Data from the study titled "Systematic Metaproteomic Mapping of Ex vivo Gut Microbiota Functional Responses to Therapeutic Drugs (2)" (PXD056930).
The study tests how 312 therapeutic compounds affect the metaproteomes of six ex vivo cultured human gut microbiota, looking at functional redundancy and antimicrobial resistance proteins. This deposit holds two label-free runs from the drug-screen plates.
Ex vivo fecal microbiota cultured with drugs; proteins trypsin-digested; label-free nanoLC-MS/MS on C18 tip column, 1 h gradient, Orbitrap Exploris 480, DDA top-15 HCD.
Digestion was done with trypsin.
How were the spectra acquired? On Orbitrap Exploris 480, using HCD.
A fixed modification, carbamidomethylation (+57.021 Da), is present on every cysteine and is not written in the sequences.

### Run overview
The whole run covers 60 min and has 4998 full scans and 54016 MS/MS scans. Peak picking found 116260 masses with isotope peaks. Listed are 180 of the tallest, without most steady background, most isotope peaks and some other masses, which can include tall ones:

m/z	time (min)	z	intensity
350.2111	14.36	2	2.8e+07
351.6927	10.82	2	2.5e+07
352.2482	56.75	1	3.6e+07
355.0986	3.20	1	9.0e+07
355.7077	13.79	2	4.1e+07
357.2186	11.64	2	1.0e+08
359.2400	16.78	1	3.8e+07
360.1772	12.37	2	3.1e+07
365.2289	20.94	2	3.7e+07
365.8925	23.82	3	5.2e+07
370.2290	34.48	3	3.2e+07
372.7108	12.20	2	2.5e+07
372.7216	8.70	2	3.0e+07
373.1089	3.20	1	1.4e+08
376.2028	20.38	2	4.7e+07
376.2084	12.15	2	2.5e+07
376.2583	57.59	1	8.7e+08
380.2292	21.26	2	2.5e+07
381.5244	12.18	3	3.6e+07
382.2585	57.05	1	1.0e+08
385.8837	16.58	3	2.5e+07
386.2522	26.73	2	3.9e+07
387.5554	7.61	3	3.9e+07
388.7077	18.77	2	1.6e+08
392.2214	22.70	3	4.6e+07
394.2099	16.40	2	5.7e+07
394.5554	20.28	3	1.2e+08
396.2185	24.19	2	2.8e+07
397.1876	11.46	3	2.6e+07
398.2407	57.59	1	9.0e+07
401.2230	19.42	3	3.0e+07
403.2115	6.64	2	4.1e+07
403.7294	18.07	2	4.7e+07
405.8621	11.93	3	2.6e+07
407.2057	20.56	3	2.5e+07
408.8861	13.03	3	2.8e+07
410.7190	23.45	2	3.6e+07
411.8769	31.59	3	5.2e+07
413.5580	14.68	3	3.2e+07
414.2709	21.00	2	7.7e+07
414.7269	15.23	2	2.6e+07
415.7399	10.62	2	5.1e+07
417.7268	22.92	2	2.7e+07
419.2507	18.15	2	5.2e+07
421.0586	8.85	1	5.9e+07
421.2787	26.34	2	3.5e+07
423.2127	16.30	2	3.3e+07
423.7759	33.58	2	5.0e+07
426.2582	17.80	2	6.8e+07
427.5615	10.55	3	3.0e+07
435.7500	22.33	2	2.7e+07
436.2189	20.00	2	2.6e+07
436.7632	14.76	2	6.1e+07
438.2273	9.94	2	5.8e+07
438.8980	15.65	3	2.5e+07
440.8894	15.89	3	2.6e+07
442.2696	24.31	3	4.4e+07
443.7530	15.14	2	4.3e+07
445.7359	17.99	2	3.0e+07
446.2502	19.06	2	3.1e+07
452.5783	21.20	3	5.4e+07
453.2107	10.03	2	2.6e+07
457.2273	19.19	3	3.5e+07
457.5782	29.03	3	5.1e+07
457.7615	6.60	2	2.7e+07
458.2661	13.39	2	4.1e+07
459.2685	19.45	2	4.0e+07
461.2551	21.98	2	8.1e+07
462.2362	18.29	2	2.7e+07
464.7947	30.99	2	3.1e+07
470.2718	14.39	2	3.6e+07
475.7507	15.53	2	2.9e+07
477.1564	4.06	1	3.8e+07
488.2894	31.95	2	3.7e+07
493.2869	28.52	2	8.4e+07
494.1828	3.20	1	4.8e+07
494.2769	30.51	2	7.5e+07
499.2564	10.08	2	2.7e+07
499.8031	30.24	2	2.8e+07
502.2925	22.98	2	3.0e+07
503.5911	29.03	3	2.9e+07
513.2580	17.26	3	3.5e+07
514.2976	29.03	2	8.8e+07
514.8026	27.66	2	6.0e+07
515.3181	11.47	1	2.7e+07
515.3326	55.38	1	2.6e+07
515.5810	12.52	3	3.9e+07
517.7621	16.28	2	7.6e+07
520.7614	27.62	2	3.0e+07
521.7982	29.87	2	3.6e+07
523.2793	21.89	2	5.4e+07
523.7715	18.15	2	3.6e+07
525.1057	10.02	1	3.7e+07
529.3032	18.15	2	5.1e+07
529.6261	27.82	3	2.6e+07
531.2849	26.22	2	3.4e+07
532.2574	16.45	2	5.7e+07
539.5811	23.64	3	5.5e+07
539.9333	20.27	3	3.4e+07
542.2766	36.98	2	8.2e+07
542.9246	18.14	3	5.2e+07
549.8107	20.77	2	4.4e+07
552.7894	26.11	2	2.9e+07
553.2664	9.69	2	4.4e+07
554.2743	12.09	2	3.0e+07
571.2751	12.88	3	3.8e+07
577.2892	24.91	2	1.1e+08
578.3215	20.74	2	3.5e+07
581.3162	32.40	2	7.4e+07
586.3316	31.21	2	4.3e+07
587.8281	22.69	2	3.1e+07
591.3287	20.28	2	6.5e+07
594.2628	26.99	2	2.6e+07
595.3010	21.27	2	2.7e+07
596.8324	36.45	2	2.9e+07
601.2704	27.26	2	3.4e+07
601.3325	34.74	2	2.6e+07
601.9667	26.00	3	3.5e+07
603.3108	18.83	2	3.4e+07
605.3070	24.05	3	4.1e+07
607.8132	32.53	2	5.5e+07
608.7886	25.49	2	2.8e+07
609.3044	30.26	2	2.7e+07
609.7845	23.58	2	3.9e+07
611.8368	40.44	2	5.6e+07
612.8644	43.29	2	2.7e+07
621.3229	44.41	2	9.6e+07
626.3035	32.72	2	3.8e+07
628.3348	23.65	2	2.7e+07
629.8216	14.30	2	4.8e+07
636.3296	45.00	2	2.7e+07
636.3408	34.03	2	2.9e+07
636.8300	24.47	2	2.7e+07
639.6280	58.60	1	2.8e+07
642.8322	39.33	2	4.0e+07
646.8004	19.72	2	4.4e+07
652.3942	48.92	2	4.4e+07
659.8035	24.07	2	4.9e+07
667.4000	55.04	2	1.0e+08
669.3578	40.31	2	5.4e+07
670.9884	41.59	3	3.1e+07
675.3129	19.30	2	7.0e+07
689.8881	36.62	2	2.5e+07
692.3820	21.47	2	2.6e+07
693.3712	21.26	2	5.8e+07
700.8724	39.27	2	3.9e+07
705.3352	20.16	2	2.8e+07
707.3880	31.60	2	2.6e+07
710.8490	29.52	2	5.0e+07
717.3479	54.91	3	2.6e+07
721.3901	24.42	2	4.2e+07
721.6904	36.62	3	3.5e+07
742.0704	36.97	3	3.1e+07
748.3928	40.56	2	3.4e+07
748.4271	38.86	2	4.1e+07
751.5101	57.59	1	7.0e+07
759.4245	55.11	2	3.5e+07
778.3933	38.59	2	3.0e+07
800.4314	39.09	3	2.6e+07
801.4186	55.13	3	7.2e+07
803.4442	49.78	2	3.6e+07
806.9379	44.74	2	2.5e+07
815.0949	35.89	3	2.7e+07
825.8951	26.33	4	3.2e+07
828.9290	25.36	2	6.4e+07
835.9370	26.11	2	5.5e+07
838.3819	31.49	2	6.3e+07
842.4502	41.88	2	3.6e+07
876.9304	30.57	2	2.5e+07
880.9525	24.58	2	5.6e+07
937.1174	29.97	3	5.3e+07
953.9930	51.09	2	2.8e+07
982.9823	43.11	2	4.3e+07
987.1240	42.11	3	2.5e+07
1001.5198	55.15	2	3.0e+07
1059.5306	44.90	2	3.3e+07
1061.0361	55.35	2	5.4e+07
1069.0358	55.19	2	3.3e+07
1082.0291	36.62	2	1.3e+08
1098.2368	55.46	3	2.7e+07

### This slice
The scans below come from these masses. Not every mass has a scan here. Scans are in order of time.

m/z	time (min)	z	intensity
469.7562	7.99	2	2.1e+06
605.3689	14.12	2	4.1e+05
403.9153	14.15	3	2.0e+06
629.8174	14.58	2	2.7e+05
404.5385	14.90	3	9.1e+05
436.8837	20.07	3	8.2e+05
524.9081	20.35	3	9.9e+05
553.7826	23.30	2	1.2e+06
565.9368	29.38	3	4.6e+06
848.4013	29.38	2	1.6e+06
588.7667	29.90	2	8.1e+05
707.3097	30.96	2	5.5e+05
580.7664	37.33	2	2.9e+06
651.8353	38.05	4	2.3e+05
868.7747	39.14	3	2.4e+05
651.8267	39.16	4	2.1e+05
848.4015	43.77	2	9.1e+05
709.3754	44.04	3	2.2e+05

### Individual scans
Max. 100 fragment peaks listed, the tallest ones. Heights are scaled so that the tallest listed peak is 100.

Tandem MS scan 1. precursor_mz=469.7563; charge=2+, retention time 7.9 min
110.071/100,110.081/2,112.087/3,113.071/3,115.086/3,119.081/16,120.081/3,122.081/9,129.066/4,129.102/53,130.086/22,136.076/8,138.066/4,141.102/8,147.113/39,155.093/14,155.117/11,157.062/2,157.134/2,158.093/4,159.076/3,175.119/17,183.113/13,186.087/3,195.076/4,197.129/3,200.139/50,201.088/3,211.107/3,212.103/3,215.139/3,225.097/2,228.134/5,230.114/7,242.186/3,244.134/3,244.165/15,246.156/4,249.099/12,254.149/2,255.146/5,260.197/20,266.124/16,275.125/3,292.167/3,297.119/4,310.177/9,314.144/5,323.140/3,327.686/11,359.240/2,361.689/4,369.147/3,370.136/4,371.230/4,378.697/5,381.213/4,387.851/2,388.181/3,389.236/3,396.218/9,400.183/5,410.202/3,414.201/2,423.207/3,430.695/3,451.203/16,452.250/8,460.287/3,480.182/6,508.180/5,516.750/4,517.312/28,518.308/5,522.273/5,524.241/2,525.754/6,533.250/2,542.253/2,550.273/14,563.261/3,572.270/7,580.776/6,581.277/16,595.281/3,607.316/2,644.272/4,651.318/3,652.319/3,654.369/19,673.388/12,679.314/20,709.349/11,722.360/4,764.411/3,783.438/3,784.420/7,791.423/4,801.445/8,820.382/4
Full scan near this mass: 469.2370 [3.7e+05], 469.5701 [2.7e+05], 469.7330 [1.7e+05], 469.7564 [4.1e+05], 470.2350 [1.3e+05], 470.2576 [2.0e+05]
Sequences that fit:
1) HQGQVELK [almost certain]
Ions assigned:
imm. H	110.071
y1-H2O	129.102
y1	147.113
y1-NH3	130.086
b6	679.314
y2	260.197
b2	266.124
b4	451.203
b5	550.273
y6	673.388
b2-NH3	249.099
y7	801.445
y7-NH3	784.420
int(QGQ)	314.144
y3-H2O	371.230
a6	651.318
y2-H2O	242.186
y3	389.236
y7-H2O	783.438
a4	423.207
b5-NH3	533.250

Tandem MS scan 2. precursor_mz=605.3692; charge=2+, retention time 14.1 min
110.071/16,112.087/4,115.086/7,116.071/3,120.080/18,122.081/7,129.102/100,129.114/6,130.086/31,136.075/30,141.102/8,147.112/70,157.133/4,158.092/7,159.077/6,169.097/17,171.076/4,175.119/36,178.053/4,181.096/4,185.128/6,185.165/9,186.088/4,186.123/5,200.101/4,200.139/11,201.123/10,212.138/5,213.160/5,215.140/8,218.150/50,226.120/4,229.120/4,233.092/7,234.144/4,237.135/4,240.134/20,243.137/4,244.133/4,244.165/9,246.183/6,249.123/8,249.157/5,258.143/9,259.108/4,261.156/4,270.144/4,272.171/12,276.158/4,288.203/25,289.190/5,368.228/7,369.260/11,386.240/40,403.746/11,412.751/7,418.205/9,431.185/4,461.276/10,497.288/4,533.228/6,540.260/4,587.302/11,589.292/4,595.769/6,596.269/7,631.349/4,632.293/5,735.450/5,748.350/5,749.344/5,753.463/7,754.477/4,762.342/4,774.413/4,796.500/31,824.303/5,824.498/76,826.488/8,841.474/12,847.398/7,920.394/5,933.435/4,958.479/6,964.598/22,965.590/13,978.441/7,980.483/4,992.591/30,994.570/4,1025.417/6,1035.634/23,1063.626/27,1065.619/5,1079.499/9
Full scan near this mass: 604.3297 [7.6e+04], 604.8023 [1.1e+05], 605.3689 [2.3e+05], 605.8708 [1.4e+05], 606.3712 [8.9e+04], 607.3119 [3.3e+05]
Sequences that fit:
1) IVRPISSAPAAK [almost certain]
Ions assigned:
y1-H2O	129.102
b8	824.498
y1	147.112
y2	218.150
y4	386.240
a8	796.500
y1-NH3	130.086
b10	992.591
b11	1063.626
a11	1035.634
a10	964.598
int(APA)	240.134
y9	841.474
b3	369.260
y2-H2O	200.139
b8-H2O^2	403.746
b9^2	461.276
y2-NH3	201.123
a2	185.165
b7-H2O^2	368.228
b8^2	412.751
b7	753.463
imm. R	129.114
b7-H2O	735.450
b2	213.160
y3	289.190
imm. R-NH3	112.087
y7	631.349

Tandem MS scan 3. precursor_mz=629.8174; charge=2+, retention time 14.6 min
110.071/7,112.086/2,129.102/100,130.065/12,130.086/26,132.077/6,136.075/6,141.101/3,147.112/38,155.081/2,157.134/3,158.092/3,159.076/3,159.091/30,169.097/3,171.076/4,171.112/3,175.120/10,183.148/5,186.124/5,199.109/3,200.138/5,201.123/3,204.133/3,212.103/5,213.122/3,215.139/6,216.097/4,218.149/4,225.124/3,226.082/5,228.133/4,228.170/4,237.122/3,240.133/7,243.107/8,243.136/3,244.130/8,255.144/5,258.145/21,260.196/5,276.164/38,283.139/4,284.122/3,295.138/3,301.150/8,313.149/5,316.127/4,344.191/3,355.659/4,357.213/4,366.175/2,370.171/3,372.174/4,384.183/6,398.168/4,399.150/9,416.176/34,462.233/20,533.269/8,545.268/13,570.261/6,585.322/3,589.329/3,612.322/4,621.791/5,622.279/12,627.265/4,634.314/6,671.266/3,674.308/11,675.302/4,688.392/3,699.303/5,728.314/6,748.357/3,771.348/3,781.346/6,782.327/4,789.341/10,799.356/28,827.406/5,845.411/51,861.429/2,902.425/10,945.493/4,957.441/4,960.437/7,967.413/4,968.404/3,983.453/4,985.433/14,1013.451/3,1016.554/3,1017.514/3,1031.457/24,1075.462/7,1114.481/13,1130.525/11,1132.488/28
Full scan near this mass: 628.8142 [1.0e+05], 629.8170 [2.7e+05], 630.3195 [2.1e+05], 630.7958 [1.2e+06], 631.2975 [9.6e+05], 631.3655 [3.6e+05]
Sequences that fit:
1) KVEIDEPGDTR [almost certain]
Ions assigned:
y2	276.164
y9	1031.457
y5	545.268
y6	674.308
y10	1130.525
y1	175.120
y7	789.341
y8	902.425
b9	983.453
b2	228.170
b3	357.213
y1-NH3	158.092
y9-H2O	1013.451
b5	585.322
imm. R-NH3	112.086
Likely also present: KGDDPNTAWEK [z=2] - y1 147.112, b2 186.124, b3 301.150, b4 416.176, y3 462.233, y4 533.269, y5 634.314, b7 728.314, y6 748.357, b8 799.356, y7 845.411, y8 960.437, b9 985.433, y9 1075.462, b10 1114.481, y10 1132.488

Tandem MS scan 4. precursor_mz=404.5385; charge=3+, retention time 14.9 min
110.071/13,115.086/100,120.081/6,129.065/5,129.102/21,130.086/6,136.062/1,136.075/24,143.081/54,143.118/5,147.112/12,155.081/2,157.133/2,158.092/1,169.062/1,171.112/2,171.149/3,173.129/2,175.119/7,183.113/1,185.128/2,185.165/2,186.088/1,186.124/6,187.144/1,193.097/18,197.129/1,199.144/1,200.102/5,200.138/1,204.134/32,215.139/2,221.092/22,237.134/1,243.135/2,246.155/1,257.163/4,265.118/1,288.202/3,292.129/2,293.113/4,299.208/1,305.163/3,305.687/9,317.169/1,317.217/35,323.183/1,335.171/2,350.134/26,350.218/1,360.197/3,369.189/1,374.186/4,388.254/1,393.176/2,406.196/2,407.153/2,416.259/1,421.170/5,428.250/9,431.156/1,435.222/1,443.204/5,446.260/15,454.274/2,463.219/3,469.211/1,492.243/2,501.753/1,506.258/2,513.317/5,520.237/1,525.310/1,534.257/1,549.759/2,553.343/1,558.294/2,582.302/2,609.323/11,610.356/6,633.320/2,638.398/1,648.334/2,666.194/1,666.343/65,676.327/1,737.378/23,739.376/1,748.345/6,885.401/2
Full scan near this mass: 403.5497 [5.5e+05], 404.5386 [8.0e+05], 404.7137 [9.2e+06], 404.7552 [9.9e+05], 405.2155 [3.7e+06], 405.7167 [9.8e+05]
Sequences that fit:
1) LGGVHDESEIR [highly likely]
Ions assigned:
imm. H	110.071
y1	175.119
y6	748.345
y7^2	443.204
a2	143.118
y2	288.202
y10^2	549.759
y5	633.320
b2	171.112
y7	885.401
y1-NH3	158.092
a3	200.138

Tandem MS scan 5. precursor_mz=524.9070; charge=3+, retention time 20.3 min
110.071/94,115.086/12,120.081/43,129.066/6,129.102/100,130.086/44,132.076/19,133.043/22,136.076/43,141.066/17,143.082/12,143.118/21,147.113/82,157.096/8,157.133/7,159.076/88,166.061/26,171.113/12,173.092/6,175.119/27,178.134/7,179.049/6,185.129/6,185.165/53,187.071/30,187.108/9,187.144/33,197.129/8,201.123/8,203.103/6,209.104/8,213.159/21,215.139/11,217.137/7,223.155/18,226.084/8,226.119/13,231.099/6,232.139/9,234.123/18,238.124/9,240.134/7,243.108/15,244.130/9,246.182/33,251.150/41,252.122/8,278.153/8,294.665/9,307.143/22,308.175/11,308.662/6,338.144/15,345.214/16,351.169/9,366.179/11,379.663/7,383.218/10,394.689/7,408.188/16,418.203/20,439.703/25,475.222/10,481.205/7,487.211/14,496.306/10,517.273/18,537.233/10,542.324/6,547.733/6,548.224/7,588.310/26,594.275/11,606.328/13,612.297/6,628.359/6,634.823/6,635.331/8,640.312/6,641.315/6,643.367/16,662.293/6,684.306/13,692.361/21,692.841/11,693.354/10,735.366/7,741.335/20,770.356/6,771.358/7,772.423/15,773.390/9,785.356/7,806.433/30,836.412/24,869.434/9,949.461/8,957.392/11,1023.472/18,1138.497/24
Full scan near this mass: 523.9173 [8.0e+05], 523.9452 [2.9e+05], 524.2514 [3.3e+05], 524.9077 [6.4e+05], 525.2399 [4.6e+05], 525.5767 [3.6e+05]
Sequences that fit:
1) LHLDHGDTFETCK [almost certain]
Ions assigned:
y1-H2O	129.102
imm. H	110.071
y1	147.113
y1-NH3	130.086
imm. F	120.081
b2	251.150
imm. C(cam)	133.043
y2	307.143
a2	223.155
y3	408.188
y12^3	487.211
y5	684.306
y8	957.392
int(HLD)	366.179
y4	537.233
b7^2	394.689
y6	785.356
b4^2	240.134
b5^2	308.662
b7-H2O	770.356
y9^2	547.733

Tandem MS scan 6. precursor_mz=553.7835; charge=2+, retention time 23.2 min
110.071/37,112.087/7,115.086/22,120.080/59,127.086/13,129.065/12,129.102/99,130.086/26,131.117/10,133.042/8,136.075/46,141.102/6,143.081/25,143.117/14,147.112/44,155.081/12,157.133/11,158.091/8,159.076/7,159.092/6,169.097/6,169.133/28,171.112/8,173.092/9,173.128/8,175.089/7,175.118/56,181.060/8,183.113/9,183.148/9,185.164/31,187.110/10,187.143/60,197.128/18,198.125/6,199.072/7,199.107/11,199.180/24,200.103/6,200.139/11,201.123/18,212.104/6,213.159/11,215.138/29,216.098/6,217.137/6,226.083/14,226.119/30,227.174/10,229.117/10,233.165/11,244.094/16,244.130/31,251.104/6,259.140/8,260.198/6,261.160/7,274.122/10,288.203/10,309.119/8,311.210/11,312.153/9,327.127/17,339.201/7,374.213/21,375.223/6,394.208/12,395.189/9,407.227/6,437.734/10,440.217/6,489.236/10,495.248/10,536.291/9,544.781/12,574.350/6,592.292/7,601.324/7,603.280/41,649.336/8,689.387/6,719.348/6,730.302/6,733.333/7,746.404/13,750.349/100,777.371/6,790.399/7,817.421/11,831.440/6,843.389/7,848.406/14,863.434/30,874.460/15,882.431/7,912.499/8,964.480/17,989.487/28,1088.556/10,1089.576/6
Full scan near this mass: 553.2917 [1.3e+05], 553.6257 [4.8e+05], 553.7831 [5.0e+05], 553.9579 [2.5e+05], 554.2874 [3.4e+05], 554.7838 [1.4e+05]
Sequences that fit:
1) AATLFNDAQR [almost certain]
Ions assigned:
y6	750.349
imm. F	120.080
y1	175.118
y5	603.280
b3	244.130
y7	863.434
b3-H2O	226.119
b2	143.081
a2	115.086
y3	374.213
y8	964.480
precursor-H2O^2	544.781
y4	489.236
y1-NH3	158.091
imm. R-NH3	112.087
b4-H2O	339.201

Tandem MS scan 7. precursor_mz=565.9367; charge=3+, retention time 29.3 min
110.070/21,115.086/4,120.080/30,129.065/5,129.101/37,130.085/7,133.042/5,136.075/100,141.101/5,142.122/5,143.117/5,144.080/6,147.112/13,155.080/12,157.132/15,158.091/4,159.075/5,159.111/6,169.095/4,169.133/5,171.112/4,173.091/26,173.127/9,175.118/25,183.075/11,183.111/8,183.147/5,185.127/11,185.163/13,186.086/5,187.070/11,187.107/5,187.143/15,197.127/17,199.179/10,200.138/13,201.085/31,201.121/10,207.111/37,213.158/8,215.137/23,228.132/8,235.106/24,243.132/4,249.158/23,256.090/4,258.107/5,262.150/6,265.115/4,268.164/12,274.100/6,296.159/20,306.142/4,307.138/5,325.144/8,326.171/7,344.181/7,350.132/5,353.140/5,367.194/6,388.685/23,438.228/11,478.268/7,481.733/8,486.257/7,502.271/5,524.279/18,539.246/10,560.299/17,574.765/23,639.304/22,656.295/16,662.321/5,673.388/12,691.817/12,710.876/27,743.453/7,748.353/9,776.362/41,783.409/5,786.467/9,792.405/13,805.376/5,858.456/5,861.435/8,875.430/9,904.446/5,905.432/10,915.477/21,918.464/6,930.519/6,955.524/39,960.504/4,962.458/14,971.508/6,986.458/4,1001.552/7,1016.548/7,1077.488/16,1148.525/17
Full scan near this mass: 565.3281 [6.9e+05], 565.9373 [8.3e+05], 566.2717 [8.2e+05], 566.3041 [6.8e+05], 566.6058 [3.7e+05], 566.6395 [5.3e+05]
Sequences that fit:
1) EAIAYADSVHDYVSR [almost certain]
Ions assigned:
imm. Y	136.075
y6	776.362
b2	201.085
a2	173.091
y1	175.118
y10^2	574.765
y6^2	388.685
y5	639.304
imm. H	110.070
b3-H2O	296.159
y4	524.279
y10	1148.525
y9	1077.488
y11^2	656.295
y8	962.458
y12^2	691.817
b2-H2O	183.075
y9^2	539.246
y7	875.430
y13^2	748.353
y8^2	481.733
y2	262.150
int(ADS)	274.100
b4-H2O	367.194
int(YAD)	350.132
y1-NH3	158.091
int(ADS-H2O)	256.090
int(AYA)	306.142

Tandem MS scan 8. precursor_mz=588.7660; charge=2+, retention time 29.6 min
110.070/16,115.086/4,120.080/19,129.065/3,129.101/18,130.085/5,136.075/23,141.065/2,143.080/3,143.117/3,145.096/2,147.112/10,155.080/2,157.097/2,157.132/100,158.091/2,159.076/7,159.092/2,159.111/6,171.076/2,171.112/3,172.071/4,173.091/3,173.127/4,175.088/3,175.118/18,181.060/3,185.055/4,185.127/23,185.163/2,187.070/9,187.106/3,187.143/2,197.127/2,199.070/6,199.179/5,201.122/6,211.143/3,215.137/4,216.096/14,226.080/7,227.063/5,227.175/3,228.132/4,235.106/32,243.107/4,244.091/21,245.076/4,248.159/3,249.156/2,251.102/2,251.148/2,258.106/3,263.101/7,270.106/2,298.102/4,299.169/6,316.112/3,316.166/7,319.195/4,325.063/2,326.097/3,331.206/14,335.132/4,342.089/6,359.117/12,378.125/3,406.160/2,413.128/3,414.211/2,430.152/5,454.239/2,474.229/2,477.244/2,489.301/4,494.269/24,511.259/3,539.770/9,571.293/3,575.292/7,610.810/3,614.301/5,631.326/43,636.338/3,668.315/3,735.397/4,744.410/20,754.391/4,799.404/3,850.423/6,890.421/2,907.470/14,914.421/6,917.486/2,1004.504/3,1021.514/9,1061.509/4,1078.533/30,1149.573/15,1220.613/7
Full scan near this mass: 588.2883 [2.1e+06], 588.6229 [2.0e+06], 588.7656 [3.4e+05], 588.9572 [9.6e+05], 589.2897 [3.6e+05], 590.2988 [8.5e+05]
Sequences that fit:
1) DFDYM[Oxidation]GLATK [almost certain]
Ions assigned:
a2	235.106
imm. Y	136.075
imm. F	120.080
y1-H2O	129.101
y1	147.112
b2	263.101
y8	914.421
y8-CH4SO	850.423
y1-NH3	130.085
y5	489.301
y9	1061.509
y3	319.195
y7-CH4SO	735.397
y6	636.338
y2	248.159
b3	378.125
y7	799.404
Likely also present: AINEDAAGNYIHYGVR [z=3] - y1 175.118, b2 185.127, b3 299.169, y3 331.206, y4 494.269, y5 631.326, y6 744.410, y7 907.470, y8 1021.514, y9 1078.533, y10 1149.573, y11 1220.613

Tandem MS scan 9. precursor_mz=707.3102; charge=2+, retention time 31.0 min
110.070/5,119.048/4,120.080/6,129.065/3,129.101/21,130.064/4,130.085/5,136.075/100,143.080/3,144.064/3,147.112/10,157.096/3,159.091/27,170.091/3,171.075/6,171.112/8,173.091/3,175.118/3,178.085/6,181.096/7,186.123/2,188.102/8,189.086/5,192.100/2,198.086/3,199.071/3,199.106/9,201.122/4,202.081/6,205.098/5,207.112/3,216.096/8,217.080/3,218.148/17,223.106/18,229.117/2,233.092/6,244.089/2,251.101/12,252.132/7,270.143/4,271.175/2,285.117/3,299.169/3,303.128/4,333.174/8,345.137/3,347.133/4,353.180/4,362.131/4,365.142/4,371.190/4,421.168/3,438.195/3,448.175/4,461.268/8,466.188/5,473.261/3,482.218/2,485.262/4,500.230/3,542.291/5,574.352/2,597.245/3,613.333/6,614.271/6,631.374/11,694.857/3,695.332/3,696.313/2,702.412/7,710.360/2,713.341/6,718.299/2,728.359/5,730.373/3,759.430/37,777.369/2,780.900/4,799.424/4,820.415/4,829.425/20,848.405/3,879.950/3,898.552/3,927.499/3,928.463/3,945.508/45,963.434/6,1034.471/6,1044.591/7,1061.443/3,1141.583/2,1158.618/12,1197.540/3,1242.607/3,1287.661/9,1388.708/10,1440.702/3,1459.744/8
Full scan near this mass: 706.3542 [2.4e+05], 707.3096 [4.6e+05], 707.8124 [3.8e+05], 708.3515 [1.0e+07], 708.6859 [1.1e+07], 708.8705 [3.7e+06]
Sequences that fit:
1) DTYADASEWEVK [almost certain]
Ions assigned:
imm. Y	136.075
imm. W	159.091
y1-H2O	129.101
y1	147.112
y9	1034.471
y8	963.434
y1-NH3	130.085
a2	189.086
b3-H2O	362.131
b2	217.080
int(YADA)	421.168
y7	848.405
b2-H2O	199.071
int(ADAS)	345.137
y10	1197.540
y6	777.369
y8^2	482.218

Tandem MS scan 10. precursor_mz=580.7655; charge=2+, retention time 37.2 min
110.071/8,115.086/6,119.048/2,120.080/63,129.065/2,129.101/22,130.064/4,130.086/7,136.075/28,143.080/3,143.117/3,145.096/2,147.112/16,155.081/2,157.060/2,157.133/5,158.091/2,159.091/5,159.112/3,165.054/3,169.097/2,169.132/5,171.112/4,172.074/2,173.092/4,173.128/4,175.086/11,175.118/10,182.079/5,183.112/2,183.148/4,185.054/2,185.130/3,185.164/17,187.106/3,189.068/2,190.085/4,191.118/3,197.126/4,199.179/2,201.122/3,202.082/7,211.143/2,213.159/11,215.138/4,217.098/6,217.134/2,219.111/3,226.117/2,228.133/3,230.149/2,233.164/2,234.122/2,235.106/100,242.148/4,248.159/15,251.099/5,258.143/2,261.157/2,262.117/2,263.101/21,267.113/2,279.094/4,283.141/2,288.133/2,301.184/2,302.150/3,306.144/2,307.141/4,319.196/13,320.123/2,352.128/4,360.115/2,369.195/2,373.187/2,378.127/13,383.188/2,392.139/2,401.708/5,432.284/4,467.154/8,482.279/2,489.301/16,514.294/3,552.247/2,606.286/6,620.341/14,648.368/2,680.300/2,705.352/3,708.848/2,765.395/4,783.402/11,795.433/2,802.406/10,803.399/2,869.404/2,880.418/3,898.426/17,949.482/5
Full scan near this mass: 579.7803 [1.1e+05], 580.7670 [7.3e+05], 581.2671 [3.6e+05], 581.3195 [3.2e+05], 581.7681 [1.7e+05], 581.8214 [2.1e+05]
Against scan 8, this peptide measures about 16.00 Da lighter. Recurring here: scan 8's b2, b3, y1, y2, y3 and y5. Shifted by that mass: scan 8's y6 to 620.341, y7 to 783.402, y8 to 898.426.
Sequences that fit:
1) DFDYMGLATK [almost certain]
Ions assigned:
a2	235.106
imm. F	120.080
imm. Y	136.075
y1-H2O	129.101
b2	263.101
y8	898.426
y1	147.112
y5	489.301
y2	248.159
y6	620.341
y3	319.196
b3	378.127
y7	783.402
int(DYMG)	467.154
y1-NH3	130.086
int(DY-CO)	251.099
int(DY)	279.094
y7-H2O	765.395
int(YMG)	352.128
int(GL)	171.112
int(AT)	173.092
int(GLA)	242.148
int(GL-CO)	143.117
int(MGL)	302.150
y8-H2O	880.418
y2-H2O	230.149
int(MGLA)	373.187
y3-H2O	301.184
int(AT-H2O)	155.081
int(MG)	189.068
int(AT-CO)	145.096
b3-H2O	360.115

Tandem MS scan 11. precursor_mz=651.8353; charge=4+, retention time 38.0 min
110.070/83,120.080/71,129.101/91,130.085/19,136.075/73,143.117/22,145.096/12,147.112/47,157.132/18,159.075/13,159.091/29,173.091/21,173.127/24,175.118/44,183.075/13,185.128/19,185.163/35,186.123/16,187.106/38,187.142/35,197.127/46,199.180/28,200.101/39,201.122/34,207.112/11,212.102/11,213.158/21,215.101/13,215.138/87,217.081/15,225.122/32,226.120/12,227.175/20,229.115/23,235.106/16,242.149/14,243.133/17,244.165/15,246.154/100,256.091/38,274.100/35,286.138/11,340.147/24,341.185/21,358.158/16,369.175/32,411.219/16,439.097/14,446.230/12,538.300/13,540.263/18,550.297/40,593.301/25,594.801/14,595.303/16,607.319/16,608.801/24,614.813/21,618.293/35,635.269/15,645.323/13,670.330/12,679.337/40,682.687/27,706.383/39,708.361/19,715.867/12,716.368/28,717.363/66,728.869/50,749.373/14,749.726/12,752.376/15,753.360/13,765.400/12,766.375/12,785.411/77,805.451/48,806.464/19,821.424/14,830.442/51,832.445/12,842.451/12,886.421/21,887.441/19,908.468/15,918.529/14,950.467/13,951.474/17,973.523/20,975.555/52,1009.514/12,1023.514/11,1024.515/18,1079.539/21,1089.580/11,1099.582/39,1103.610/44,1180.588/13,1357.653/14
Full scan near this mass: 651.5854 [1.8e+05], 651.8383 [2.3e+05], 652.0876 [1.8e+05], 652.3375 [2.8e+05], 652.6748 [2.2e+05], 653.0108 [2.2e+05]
Sequences that fit:
1) ELDVTPERPITVDNGHLVAWDAR via the M+1 peak [highly likely]
Ions assigned:
y2	246.154
a2	215.138
imm. H	110.070
y6	717.363
y7	830.442
y1	175.118
y5	618.293
b2-H2O	225.122
imm. W	159.091
y19^3	716.368
y18^3	682.687
b3-H2O	340.147
b16^2	887.441
y9	1024.515
b5-H2O	540.263
y8-NH3 iso1	951.474
b2	243.133
y16^3	607.319
b3	358.158
y8-NH3	950.467
y18^2	1023.514

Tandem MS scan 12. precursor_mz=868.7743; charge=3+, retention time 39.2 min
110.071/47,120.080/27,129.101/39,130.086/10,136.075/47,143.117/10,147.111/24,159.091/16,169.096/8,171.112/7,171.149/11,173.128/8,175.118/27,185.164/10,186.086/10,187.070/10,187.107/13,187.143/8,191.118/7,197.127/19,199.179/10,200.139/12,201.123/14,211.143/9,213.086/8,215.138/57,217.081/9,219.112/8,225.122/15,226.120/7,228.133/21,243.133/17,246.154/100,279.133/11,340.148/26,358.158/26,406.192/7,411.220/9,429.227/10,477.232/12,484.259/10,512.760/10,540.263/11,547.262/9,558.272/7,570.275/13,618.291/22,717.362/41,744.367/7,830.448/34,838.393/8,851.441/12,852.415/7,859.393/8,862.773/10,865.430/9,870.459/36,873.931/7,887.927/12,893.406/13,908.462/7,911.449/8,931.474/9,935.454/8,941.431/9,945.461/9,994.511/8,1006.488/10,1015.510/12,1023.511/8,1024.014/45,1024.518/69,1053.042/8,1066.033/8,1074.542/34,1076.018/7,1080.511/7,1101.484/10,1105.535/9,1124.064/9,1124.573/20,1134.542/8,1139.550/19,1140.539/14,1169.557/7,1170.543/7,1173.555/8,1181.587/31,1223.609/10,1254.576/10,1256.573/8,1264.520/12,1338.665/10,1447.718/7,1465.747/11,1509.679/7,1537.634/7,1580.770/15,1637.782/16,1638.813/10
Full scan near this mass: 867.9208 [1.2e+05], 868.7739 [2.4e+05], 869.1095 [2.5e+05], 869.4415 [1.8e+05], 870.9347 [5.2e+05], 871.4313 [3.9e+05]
Sequences that fit:
1) ELDVTPERPITVDN[Deamidated]GHLVAWDAR [almost certain]
Ions assigned:
y2	246.154
y9	1024.518
a2	215.138
imm. H	110.071
y18^2	1024.014
y6	717.362
y7	830.448
y19^2	1074.542
y21^2	1181.587
y1	175.118
b3-H2O	340.148
b3	358.158
y5	618.291
y20^2 iso1	1124.573
y10	1139.550
b2	243.133
b15	1637.782
imm. W	159.091
b2-H2O	225.122
b14	1580.770
int(VT)	201.123
y10^2	570.275
y18-NH3^2	1015.510
b16^2	887.927
b13	1465.747
b5-H2O	540.263
precursor-H2O^3	862.773
int(DA)	187.070
int(VA-CO)	143.117
y8^2	484.259
y9^2	512.760
y11	1254.576
y4	547.262
int(PI)	211.143
y20^2	1124.064
int(VT-CO)	173.128
b17-H2O^2	935.454
y19-NH3^2	1066.033
int(VA)	171.112
b5	558.272
b13-H2O	1447.718

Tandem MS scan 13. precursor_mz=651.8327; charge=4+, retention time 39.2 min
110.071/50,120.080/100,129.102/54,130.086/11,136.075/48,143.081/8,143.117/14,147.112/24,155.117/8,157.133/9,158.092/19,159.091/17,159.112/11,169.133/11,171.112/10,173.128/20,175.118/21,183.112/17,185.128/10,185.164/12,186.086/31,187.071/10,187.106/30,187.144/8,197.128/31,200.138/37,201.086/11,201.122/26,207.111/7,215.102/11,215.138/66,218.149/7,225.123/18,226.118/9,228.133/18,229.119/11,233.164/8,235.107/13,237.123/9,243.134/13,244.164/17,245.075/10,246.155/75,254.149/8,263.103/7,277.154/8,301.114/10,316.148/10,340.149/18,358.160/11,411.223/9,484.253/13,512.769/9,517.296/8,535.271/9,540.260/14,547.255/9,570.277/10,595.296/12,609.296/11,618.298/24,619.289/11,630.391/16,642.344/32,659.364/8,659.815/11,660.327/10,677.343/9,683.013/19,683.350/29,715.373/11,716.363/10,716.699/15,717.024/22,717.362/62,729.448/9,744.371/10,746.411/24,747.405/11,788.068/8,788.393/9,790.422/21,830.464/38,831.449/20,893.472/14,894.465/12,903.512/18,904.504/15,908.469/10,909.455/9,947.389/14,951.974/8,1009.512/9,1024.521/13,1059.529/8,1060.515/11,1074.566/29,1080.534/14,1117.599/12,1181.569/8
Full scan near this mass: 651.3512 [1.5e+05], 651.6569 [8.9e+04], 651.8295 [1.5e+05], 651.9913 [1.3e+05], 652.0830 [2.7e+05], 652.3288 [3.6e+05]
Same neutral mass as scan 12, in a different charge state and at about the same time. The peaks in common include scan 12's y5, y6, y7, y8^2, y9, y9^2, y10^2 and y19^2.
Sequences that fit:
1) ELDVTPERPITVDN[Deamidated]GHLVAWDAR [highly likely]
Ions assigned:
y2	246.155
a2	215.138
y6	717.362
imm. H	110.071
y7	830.464
y19^2	1074.566
y18^3 iso1	683.350
y5	618.298
y1	175.118
y18^3	683.013
y1-NH3	158.092
b3-H2O	340.149
b2-H2O	225.123
imm. W	159.091
y19^3	716.699
b5-H2O	540.260
y9	1024.521
b2	243.134
y8^2	484.253
y11-NH3^2	619.289
b3	358.160
y10^2	570.277
int(DVT)	316.148
y12^2	677.343
y9^2	512.769
y4	547.255
y21^3	788.068

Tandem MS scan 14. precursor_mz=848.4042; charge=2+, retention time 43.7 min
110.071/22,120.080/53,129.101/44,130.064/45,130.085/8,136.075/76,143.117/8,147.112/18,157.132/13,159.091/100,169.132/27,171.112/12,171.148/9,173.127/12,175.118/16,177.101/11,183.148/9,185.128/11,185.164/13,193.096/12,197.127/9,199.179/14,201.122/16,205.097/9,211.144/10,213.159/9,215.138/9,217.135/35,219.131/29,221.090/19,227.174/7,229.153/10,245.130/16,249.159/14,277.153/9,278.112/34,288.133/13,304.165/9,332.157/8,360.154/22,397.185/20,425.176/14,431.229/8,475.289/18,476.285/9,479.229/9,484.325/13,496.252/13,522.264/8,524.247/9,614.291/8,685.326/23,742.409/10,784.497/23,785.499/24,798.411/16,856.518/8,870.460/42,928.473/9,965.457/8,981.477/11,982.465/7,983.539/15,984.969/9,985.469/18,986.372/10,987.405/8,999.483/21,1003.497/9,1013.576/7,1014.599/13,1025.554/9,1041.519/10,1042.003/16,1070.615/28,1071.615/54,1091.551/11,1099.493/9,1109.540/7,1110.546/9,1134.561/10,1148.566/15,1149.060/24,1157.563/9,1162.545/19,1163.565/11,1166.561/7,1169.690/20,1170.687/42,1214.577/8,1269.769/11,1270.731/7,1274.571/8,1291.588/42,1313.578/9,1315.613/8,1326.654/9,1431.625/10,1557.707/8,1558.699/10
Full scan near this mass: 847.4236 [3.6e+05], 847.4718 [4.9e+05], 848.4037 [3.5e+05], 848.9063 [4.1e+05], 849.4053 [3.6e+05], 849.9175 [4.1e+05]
Sequences that fit:
1) YLAEHALSNYEWTV [almost certain]
Ions assigned:
imm. W	159.091
imm. Y	136.075
b11	1291.588
y2	219.131
b6	685.326
imm. H	110.071
b9	999.483
b10	1162.545
b7	798.411
y2-H2O	201.122
a2	249.159
b9-H2O	981.477
b2	277.153
b5	614.291
b11-NH3	1274.571
b9-NH3	982.465

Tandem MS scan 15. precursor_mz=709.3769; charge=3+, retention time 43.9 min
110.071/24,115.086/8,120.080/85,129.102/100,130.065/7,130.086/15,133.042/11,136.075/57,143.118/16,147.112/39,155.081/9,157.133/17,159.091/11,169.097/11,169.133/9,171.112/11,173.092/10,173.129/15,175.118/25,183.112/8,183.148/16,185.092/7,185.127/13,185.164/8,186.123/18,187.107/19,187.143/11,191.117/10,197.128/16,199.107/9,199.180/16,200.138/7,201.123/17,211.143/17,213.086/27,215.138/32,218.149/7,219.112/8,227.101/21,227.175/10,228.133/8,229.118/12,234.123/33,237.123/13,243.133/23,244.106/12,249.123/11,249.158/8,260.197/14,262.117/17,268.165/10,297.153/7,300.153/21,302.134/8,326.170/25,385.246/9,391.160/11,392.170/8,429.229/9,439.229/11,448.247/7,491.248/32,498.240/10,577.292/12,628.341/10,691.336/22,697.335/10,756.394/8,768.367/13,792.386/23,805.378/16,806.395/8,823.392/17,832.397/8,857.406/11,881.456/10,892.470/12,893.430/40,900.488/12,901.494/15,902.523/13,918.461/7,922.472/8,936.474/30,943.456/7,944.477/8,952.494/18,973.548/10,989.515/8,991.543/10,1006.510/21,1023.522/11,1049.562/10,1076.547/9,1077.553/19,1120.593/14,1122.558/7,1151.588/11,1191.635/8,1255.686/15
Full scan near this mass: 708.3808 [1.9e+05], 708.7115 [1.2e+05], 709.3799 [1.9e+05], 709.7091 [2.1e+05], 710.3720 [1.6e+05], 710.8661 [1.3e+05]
Sequences that fit:
1) KYFPDATILALTTNETTAR [almost certain]
Ions assigned:
imm. F	120.080
imm. Y	136.075
y8	893.430
b8	936.474
y1	175.118
y7	792.386
y6	691.336
y9	1006.510
y10	1077.553
b7	823.392
b7-H2O	805.378
b10	1120.593
y5	577.292
b3	439.229
b16-H2O^2	881.456
b9	1049.562
b8-H2O	918.461
y4	448.247

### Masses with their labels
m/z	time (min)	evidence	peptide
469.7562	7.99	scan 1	HQGQVELK
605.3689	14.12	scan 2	IVRPISSAPAAK
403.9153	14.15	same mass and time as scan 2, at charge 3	IVRPISSAPAAK
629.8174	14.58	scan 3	KVEIDEPGDTR
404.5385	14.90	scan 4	LGGVHDESEIR
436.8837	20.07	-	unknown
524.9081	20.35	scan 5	LHLDHGDTFETCK
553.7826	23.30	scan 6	AATLFNDAQR
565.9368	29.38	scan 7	EAIAYADSVHDYVSR
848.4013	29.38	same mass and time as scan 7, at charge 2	EAIAYADSVHDYVSR
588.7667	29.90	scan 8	DFDYM[Oxidation]GLATK
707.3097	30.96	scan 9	DTYADASEWEVK
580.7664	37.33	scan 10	DFDYMGLATK
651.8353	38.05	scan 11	ELDVTPERPITVDNGHLVAWDAR via the M+1 peak
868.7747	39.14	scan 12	ELDVTPERPITVDN[Deamidated]GHLVAWDAR
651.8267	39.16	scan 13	ELDVTPERPITVDN[Deamidated]GHLVAWDAR
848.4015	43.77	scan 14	YLAEHALSNYEWTV
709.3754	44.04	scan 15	KYFPDATILALTTNETTAR